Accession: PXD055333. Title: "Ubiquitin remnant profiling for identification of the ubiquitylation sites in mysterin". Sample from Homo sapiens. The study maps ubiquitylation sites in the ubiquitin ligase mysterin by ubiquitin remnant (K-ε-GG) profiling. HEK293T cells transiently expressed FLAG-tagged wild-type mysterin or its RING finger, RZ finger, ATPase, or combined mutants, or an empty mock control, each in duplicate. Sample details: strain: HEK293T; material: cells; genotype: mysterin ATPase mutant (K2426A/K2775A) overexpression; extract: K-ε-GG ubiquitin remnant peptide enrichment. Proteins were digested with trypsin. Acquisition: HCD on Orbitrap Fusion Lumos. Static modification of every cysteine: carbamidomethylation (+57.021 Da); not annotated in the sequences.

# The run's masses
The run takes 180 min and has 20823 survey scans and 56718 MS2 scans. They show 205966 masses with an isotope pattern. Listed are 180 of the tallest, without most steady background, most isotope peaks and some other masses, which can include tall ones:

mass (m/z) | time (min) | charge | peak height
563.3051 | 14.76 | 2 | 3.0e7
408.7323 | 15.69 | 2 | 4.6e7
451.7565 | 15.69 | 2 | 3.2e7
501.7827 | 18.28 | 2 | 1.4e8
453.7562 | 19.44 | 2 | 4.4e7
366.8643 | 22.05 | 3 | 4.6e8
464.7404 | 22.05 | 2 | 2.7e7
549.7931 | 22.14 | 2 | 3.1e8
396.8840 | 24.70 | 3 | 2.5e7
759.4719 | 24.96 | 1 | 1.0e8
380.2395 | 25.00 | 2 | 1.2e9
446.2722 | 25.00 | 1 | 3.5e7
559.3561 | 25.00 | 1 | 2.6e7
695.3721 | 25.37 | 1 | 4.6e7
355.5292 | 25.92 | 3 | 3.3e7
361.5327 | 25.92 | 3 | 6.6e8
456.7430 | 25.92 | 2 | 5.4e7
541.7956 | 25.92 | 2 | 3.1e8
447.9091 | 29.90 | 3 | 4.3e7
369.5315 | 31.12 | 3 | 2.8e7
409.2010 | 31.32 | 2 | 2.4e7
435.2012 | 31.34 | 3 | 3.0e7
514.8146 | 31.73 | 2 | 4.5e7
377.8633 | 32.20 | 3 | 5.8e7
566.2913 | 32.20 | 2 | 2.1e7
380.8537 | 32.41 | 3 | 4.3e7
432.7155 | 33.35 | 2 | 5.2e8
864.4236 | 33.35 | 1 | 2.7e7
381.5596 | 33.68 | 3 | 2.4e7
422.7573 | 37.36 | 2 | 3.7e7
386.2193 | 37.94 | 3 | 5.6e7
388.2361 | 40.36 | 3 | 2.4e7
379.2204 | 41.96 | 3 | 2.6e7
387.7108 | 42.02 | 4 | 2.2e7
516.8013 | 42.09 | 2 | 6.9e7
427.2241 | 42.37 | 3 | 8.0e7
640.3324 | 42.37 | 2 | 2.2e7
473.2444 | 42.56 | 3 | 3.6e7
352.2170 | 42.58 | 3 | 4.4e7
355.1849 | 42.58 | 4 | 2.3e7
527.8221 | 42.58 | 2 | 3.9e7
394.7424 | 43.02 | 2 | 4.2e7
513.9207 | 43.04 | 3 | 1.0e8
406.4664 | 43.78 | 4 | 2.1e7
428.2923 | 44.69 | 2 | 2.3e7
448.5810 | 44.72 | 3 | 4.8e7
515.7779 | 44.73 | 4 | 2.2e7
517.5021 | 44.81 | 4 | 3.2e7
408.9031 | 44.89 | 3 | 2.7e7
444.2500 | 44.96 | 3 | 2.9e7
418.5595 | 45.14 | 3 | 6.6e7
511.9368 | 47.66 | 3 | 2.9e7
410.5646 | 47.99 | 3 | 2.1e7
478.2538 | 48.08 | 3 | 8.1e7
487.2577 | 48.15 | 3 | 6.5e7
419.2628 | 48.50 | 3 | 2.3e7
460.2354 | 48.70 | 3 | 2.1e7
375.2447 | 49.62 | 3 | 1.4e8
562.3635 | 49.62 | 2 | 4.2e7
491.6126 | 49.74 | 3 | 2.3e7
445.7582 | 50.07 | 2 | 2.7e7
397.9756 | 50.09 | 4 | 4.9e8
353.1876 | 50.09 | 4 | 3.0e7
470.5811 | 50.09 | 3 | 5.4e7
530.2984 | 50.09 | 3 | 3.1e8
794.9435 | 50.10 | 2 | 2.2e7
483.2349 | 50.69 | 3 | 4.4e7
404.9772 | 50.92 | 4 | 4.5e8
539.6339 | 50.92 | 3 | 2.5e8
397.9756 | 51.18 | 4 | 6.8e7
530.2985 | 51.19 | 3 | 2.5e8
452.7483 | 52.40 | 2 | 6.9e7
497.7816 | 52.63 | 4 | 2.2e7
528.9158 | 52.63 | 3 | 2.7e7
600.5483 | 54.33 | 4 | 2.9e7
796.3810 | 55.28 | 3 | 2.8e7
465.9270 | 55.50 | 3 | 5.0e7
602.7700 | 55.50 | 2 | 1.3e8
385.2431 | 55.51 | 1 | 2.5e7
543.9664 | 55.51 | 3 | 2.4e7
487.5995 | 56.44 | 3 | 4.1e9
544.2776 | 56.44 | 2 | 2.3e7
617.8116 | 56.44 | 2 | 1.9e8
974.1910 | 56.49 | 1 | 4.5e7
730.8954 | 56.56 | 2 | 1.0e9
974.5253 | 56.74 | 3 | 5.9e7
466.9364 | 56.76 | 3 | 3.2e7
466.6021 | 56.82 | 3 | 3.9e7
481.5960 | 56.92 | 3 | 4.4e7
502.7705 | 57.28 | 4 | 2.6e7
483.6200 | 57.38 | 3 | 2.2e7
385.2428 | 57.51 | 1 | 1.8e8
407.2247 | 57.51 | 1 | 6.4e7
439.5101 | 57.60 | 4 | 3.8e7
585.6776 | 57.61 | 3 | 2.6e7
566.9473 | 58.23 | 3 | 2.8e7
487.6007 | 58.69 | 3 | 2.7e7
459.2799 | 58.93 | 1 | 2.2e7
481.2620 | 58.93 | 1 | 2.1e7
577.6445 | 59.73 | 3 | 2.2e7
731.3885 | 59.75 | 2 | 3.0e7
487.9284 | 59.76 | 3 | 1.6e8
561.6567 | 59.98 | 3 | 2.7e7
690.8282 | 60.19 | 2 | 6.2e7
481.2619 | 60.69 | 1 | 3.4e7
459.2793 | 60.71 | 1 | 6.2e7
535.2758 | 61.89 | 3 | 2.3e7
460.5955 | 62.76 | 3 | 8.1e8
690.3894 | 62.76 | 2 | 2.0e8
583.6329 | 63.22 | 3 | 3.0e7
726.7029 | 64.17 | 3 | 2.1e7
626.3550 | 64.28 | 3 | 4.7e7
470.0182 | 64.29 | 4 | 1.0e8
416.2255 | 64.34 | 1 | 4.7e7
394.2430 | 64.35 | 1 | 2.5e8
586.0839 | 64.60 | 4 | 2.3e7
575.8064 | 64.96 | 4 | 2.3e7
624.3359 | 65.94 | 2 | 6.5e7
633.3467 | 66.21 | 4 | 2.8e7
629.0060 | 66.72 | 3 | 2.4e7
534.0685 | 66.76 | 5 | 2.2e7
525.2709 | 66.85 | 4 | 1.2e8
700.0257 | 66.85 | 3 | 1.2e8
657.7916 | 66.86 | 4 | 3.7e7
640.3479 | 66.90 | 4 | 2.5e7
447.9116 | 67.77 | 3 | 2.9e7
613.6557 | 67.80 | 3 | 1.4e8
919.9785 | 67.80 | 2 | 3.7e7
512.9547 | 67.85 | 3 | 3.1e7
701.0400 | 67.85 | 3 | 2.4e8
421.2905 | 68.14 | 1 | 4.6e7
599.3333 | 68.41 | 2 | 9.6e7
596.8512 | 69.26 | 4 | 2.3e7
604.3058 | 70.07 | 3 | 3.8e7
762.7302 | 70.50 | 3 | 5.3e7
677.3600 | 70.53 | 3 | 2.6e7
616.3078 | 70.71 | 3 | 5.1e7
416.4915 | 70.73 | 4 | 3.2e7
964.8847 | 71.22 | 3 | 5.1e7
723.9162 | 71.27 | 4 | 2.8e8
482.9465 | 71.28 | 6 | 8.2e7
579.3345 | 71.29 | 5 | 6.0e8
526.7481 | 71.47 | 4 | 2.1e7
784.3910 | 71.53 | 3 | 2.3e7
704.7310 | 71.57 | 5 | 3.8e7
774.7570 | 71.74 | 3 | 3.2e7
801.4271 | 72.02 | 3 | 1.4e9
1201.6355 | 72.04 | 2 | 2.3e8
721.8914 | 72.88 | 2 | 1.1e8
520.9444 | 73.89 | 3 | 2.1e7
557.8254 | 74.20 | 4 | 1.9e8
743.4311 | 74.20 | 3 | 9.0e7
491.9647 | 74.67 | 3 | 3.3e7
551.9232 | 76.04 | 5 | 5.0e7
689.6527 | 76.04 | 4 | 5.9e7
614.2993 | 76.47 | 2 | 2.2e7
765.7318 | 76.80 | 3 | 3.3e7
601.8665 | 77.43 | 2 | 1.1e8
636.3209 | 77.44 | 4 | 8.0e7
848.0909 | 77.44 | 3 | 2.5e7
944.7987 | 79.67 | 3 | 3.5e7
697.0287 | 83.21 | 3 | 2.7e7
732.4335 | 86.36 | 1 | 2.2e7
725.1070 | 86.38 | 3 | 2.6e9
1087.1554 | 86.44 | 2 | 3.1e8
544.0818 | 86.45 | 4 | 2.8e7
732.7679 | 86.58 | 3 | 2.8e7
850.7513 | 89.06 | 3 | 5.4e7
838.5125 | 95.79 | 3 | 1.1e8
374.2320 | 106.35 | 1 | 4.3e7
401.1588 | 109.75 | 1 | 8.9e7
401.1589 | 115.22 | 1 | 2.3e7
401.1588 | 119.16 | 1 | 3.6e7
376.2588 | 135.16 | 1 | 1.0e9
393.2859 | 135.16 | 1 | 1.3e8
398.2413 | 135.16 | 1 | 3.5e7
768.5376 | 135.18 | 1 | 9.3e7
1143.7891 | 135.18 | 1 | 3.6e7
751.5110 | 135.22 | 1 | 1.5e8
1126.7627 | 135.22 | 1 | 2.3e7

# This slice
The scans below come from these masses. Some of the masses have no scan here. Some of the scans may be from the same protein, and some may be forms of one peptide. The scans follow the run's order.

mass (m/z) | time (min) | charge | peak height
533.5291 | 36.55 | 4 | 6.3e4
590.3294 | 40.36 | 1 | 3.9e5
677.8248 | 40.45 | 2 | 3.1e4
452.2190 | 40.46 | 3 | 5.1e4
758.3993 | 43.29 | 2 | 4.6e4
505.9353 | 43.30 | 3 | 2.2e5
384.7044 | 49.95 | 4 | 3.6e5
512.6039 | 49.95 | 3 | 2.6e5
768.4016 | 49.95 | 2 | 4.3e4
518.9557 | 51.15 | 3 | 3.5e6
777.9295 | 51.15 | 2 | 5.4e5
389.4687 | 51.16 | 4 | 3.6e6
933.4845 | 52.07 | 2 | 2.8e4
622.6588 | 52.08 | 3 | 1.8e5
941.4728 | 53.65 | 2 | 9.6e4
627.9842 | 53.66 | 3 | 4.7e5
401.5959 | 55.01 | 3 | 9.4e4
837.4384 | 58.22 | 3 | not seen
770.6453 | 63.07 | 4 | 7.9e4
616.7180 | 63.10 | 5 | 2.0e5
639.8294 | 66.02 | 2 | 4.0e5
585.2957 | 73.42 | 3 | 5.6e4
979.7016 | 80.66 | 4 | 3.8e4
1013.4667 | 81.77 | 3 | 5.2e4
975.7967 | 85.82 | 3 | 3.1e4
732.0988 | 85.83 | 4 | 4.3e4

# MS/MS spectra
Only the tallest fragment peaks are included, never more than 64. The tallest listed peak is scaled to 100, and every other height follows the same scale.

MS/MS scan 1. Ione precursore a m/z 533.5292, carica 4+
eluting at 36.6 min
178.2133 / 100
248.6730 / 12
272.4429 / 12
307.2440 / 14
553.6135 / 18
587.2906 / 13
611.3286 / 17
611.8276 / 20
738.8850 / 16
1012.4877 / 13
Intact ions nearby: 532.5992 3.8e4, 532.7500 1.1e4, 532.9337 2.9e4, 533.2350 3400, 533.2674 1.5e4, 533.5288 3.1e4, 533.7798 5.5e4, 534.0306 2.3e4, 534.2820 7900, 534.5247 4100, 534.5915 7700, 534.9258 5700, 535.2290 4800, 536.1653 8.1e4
Fragment assignments:
ion	m/z
y10(2+)	611.3286
y10(2+)+i	611.8276
y13(2+)	738.8850
Likeliest peptide: HFGK[+114.0429]APGTPHSHTKPYVR
Chance of being right: 60%
Other contenders: none

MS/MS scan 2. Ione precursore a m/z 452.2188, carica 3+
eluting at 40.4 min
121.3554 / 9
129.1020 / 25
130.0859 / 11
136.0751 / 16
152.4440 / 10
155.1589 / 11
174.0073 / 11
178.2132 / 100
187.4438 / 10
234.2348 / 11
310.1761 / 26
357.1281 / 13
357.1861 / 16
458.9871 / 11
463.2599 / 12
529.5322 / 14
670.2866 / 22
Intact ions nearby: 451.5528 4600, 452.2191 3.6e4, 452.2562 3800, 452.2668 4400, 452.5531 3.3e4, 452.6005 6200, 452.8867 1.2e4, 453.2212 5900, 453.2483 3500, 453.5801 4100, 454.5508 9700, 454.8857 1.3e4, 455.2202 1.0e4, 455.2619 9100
Fragment assignments:
ion	m/z
y1-18	129.1020
y1-17	130.0859
imm Y	136.0751
y2	310.1761
b2	357.1861
y5	670.2866
Likeliest peptide: NK[+114.0429]SLQMNDYK
Chance of being right: 90%
Other contenders: none

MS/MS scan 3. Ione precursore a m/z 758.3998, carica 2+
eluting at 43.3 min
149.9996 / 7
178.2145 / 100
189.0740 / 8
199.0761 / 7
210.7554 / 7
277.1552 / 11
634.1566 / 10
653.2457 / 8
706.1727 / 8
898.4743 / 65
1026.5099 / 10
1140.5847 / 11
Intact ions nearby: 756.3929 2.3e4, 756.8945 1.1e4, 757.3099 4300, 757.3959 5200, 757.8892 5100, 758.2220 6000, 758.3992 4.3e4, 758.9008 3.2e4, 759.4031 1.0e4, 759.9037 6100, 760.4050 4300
Fragment assignments:
ion	m/z
b2	277.1552
y7	898.4743
y9	1140.5847
Likeliest peptide: YLVNQPPSK[+114.0429]AER
Chance of being right: 90%
Other contenders: none

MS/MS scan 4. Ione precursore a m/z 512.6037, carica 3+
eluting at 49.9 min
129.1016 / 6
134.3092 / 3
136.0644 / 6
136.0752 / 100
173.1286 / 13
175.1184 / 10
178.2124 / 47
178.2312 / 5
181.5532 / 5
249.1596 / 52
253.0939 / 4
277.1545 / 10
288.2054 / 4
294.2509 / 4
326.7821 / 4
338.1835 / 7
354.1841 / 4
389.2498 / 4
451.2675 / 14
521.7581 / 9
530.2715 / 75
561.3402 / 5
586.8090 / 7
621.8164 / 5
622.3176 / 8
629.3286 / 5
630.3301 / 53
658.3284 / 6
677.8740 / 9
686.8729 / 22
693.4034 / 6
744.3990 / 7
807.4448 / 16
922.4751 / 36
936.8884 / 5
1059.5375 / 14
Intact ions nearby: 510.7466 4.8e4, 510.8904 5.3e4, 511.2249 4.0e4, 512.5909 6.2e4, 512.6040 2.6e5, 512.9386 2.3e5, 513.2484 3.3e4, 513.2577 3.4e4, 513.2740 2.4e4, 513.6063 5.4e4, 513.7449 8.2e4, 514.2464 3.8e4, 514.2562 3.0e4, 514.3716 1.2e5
Fragment assignments:
ion	m/z
imm Y	136.0752
y1	175.1184
a2	249.1596
int(HD)	253.0939
b2	277.1545
y2	288.2054
int(SLH)	338.1835
y3	451.2675
y7-17(2+)	521.7581
y7(2+)	530.2715
y8(2+)	586.8090
y9-17(2+)	621.8164
y9(2+)	630.3301
y10-18(2+)	677.8740
y10(2+)	686.8729
y4	693.4034
y5	807.4448
y6	922.4751
y7	1059.5375
Likeliest peptide: YLSLHDNK[+114.0429]YIR
Chance of being right: 99%
Other contenders: none

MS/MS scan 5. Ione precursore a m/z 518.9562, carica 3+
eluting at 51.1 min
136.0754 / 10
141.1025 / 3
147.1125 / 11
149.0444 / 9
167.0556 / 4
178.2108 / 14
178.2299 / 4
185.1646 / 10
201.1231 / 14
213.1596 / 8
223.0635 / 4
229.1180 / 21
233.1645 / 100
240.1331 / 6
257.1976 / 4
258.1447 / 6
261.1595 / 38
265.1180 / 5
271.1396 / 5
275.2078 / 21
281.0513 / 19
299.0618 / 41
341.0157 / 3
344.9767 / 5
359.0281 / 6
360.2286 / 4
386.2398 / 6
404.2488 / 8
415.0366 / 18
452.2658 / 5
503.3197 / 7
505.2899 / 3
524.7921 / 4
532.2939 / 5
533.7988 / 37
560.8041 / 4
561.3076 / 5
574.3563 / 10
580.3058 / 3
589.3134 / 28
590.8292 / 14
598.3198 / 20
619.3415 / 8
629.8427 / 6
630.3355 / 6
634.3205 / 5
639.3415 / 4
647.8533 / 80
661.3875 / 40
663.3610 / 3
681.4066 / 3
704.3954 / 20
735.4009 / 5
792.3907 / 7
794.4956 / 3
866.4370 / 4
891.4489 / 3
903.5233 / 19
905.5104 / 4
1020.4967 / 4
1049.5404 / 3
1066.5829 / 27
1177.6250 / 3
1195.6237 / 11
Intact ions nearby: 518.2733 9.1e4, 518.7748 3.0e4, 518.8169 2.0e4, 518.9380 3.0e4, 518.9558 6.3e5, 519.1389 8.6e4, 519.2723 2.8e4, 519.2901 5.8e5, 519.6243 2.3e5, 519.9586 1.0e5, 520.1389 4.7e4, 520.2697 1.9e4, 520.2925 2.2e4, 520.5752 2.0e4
Fragment assignments:
ion	m/z
imm Y	136.0754
y1	147.1125
int(LV-28)	185.1646
int(VE-28)	201.1231
int(LV)	213.1596
int(VE)	229.1180
a2	233.1645
int(EK-18)	240.1331
y2-18	257.1976
int(EK)	258.1447
b2	261.1595
y2	275.2078
b3	360.2286
y3-18	386.2398
y3	404.2488
y7(2+)	452.2658
y4	503.3197
y8-18(2+)	524.7921
y8(2+)	533.7988
y5	574.3563
y9-18(2+)	589.3134
y9(2+)	598.3198
b5-18	634.3205
y10-17(2+)	639.3415
y10(2+)	647.8533
y6	661.3875
y11(2+)	704.3954
y7	903.5233
y8	1066.5829
y9-18	1177.6250
y9	1195.6237
Likeliest peptide: FLVEYK[+114.0429]SAVEKK
Chance of being right: 99%
Other contenders: none

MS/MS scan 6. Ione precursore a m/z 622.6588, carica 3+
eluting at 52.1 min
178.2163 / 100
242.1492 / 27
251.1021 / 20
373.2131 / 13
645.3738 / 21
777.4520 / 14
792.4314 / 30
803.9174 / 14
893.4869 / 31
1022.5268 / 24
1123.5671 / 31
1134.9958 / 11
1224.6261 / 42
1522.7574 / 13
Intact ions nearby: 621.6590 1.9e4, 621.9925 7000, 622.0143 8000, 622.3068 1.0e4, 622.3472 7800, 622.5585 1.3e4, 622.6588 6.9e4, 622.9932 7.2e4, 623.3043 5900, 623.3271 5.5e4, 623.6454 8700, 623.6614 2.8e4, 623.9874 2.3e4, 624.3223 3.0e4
Fragment assignments:
ion	m/z
b2	242.1492
y4	645.3738
y5	792.4314
y13-18(2+)	803.9174
y6	893.4869
y7	1022.5268
y8	1123.5671
y9	1224.6261
Likeliest peptide: LQESLATTETFK[+114.0429]QQK
Chance of being right: 98%
Other contenders: none

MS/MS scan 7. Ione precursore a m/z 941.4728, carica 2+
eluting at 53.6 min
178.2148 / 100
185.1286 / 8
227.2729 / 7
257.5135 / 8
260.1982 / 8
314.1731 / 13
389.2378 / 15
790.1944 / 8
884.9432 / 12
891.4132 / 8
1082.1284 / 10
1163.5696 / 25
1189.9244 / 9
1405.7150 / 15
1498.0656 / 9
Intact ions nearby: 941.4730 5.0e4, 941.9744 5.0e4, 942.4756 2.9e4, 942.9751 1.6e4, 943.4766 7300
Fragment assignments:
ion	m/z
b2	185.1286
y2	260.1982
b3	314.1731
y3	389.2378
y14(2+)	884.9432
y10	1163.5696
y11	1405.7150
Likeliest peptide: LAEYK[+114.0429]CNTNTAIELK
Chance of being right: 99%
Other contenders: none

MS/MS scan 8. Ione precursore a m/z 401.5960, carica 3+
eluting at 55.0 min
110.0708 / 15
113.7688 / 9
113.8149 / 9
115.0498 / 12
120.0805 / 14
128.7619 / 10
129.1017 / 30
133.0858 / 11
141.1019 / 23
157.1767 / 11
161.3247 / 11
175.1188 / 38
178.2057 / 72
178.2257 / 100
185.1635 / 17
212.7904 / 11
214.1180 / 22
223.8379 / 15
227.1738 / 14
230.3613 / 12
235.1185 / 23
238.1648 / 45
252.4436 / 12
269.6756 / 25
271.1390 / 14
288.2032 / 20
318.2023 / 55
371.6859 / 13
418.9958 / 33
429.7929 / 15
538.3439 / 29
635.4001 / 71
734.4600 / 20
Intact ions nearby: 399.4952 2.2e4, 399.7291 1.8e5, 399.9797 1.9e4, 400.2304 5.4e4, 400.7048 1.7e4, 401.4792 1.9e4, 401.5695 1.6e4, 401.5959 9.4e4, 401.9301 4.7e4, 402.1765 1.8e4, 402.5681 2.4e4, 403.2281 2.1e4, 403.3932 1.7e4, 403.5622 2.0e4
Fragment assignments:
ion	m/z
imm H	110.0708
y1	175.1188
y4(2+)	269.6756
y2	288.2032
y5(2+)	318.2023
y4	538.3439
y5	635.4001
y6	734.4600
Likeliest peptide: LK[+114.0429]IVPHLLR
Chance of being right: 99%
Other contenders: none

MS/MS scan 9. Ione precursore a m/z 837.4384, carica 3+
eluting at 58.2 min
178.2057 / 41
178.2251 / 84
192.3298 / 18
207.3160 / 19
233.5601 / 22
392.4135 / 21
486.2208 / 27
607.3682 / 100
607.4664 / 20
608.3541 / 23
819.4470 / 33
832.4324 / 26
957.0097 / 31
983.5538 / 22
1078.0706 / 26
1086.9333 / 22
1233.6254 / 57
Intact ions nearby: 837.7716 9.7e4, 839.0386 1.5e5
Fragment assignments:
ion	m/z
b4	486.2208
y5	607.3682
y7	819.4470
y11	1233.6254
Likeliest peptide: INEEISVK[+114.0429]HLPSTEPDPHVVR
Chance of being right: 60%
Other contenders: none

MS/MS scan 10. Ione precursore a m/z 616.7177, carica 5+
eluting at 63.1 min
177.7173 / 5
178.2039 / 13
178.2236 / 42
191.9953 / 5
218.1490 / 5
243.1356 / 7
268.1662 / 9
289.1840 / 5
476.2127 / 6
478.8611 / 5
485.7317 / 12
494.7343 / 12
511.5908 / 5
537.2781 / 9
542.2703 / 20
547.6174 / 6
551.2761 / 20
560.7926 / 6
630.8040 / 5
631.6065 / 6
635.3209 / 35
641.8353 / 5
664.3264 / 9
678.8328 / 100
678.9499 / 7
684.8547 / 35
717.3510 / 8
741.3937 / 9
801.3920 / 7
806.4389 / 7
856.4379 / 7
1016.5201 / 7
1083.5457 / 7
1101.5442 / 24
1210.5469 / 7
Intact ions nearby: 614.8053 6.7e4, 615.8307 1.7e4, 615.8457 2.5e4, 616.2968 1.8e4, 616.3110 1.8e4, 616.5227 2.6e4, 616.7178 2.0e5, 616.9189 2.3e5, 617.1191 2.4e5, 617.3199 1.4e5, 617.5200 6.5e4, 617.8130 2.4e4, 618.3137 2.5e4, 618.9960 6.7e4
Fragment assignments:
ion	m/z
y2	218.1490
int(LE)	243.1356
int(PAV)	268.1662
y3	289.1840
b9-18(2+)	485.7317
b9(2+)	494.7343
b10-18(2+)	542.2703
b10(2+)	551.2761
b12(2+)	635.3209
y6	664.3264
y11(2+)	678.8328
b13(2+)	684.8547
b14(2+)	741.3937
y7	801.3920
y14(2+)	856.4379
b10-18	1083.5457
b10	1101.5442
Likeliest peptide: HALDAHQQSIPAVLEIPSK[+114.0429]EHPYDAAK
Chance of being right: 90%
Other contenders: none

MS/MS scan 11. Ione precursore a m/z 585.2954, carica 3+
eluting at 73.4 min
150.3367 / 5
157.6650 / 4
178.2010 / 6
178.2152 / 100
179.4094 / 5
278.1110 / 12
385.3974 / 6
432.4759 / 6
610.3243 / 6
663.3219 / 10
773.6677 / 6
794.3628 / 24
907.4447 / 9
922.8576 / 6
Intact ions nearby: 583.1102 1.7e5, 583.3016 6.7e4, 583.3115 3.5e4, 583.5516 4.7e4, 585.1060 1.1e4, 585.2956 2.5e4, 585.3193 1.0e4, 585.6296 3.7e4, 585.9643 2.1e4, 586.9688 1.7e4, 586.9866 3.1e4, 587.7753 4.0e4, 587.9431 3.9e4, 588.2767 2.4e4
Fragment assignments:
ion	m/z
b2	278.1110
y4	663.3219
y5	794.3628
y6	907.4447
Likeliest peptide: YNILGTNAIMDK[+114.0429]MR
Chance of being right: 90%
Other contenders: none

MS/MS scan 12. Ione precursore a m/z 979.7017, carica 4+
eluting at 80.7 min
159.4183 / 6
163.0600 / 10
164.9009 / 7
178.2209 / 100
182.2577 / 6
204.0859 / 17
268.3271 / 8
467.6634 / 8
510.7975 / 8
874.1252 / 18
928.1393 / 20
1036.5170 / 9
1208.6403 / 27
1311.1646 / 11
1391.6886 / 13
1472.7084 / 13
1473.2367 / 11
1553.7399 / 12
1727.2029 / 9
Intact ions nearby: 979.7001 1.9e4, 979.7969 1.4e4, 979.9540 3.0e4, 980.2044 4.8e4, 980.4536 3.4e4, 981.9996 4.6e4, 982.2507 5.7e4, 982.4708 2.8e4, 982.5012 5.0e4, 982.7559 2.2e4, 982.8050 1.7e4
Fragment assignments: no ion series assigned
Likeliest peptide: not identified

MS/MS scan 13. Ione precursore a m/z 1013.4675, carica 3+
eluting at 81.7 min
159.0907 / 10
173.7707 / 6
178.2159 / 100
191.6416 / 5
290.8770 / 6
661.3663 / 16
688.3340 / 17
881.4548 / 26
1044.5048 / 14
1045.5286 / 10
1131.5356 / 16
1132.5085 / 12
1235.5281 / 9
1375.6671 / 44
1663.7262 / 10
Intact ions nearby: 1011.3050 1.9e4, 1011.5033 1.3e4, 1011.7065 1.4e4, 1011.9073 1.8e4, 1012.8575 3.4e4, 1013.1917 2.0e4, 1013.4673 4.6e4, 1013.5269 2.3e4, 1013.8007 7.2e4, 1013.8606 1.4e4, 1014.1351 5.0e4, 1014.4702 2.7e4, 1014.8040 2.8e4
Fragment assignments:
ion	m/z
imm W	159.0907
y6	661.3663
y12(2+)	688.3340
y8	881.4548
y9	1044.5048
y10	1131.5356
b11	1235.5281
y12	1375.6671
b15	1663.7262
Likeliest peptide: IGWSLDSCSTQLGEEPFSYGYGGTGK[+114.0429]K
Chance of being right: 60%
Other contenders: none

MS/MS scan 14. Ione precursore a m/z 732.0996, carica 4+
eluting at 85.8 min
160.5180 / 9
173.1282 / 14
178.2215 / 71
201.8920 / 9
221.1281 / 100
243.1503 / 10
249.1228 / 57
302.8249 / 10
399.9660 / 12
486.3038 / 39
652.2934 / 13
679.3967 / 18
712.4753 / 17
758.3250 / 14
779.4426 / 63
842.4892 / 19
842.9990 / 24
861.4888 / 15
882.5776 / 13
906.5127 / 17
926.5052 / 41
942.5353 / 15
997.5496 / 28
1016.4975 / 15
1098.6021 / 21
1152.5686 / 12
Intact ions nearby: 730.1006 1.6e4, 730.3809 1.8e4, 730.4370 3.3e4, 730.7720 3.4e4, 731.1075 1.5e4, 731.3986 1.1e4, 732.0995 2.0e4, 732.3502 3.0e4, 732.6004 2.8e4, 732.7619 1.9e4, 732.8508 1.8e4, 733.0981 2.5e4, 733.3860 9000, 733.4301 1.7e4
Fragment assignments:
ion	m/z
a2	221.1281
b2	249.1228
y6	779.4426
y7	926.5052
y8	997.5496
y9	1098.6021
y19(2+)	1152.5686
Likeliest peptide: TFFPEYTHQLFGDDETAFGYK[+114.0429]GLK
Chance of being right: 85%
Other contenders: none

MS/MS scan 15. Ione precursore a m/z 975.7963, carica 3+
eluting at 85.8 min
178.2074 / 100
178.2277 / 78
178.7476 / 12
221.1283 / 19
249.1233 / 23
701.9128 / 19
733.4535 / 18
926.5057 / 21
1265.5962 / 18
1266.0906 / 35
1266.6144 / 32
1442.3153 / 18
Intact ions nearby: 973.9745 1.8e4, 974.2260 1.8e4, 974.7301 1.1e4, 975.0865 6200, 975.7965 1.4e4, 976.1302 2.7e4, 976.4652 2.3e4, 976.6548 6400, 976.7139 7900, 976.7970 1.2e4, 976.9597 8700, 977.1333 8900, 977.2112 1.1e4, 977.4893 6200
Fragment assignments:
ion	m/z
a2	221.1283
b2	249.1233
y7	926.5057
y21(2+)	1265.5962
y21(2+)+i	1266.0906
Likeliest peptide: TFFPEYTHQLFGDDETAFGYK[+114.0429]GLK
Chance of being right: 55%
Other contenders: TFFPEYTHQLFGDDETAFGYKGLK[+114.0429] (confidence 5%)
The site of the modification is ambiguous.

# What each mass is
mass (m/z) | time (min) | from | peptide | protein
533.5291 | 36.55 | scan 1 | HFGK[+114.0429]APGTPHSHTKPYVR (uncertain) | RPL18, if the peptide is right
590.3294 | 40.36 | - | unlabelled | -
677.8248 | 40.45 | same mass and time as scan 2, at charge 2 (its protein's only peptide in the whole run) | NK[+114.0429]SLQMNDYK | MED23 (rests on one peptide)
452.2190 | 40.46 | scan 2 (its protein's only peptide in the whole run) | NK[+114.0429]SLQMNDYK | MED23 (rests on one peptide)
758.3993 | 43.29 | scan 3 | YLVNQPPSK[+114.0429]AER | SLC27A3
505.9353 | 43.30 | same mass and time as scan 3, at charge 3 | YLVNQPPSK[+114.0429]AER | SLC27A3
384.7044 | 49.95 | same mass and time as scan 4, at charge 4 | YLSLHDNK[+114.0429]YIR | WDR82
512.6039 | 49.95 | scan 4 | YLSLHDNK[+114.0429]YIR | WDR82
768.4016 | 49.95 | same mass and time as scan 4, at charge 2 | YLSLHDNK[+114.0429]YIR | WDR82
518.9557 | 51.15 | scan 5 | FLVEYK[+114.0429]SAVEKK | HAT1
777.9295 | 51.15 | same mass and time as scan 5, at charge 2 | FLVEYK[+114.0429]SAVEKK | HAT1
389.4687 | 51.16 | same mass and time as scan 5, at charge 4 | FLVEYK[+114.0429]SAVEKK | HAT1
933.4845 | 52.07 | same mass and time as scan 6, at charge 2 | LQESLATTETFK[+114.0429]QQK | SLC27A3
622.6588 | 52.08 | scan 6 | LQESLATTETFK[+114.0429]QQK | SLC27A3
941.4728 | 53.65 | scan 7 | LAEYK[+114.0429]CNTNTAIELK | HAT1
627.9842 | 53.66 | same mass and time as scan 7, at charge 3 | LAEYK[+114.0429]CNTNTAIELK | HAT1
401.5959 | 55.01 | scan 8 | LK[+114.0429]IVPHLLR | ECPAS
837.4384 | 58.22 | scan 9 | INEEISVK[+114.0429]HLPSTEPDPHVVR (uncertain) | HNRNPUL1, if the peptide is right
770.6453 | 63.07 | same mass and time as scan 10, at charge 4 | HALDAHQQSIPAVLEIPSK[+114.0429]EHPYDAAK | ATP6V1F
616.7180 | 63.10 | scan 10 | HALDAHQQSIPAVLEIPSK[+114.0429]EHPYDAAK | ATP6V1F
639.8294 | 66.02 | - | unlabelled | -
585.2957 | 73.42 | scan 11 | YNILGTNAIMDK[+114.0429]MR | HNRNPUL1
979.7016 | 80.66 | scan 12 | unlabelled | -
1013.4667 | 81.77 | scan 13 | IGWSLDSCSTQLGEEPFSYGYGGTGK[+114.0429]K (uncertain) | HNRNPUL1, if the peptide is right
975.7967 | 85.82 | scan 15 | TFFPEYTHQLFGDDETAFGYK[+114.0429]GLK (uncertain) | HAT1, if the peptide is right
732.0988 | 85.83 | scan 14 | TFFPEYTHQLFGDDETAFGYK[+114.0429]GLK | HAT1

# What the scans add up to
- Scans 3 and 6: 2 peptides of Long-chain fatty acid transport protein 3 (SLC27A3, Q5K4L6). These scans cover residues 381-392 and 624-638 of its 683 residues.
- Scans 5, 7 and 14: 3 peptides of Histone acetyltransferase type B catalytic subunit (HAT1, O14929). These scans cover residues 10-36 and 50-73 of its 419 residues. Scan 15 may belong here too.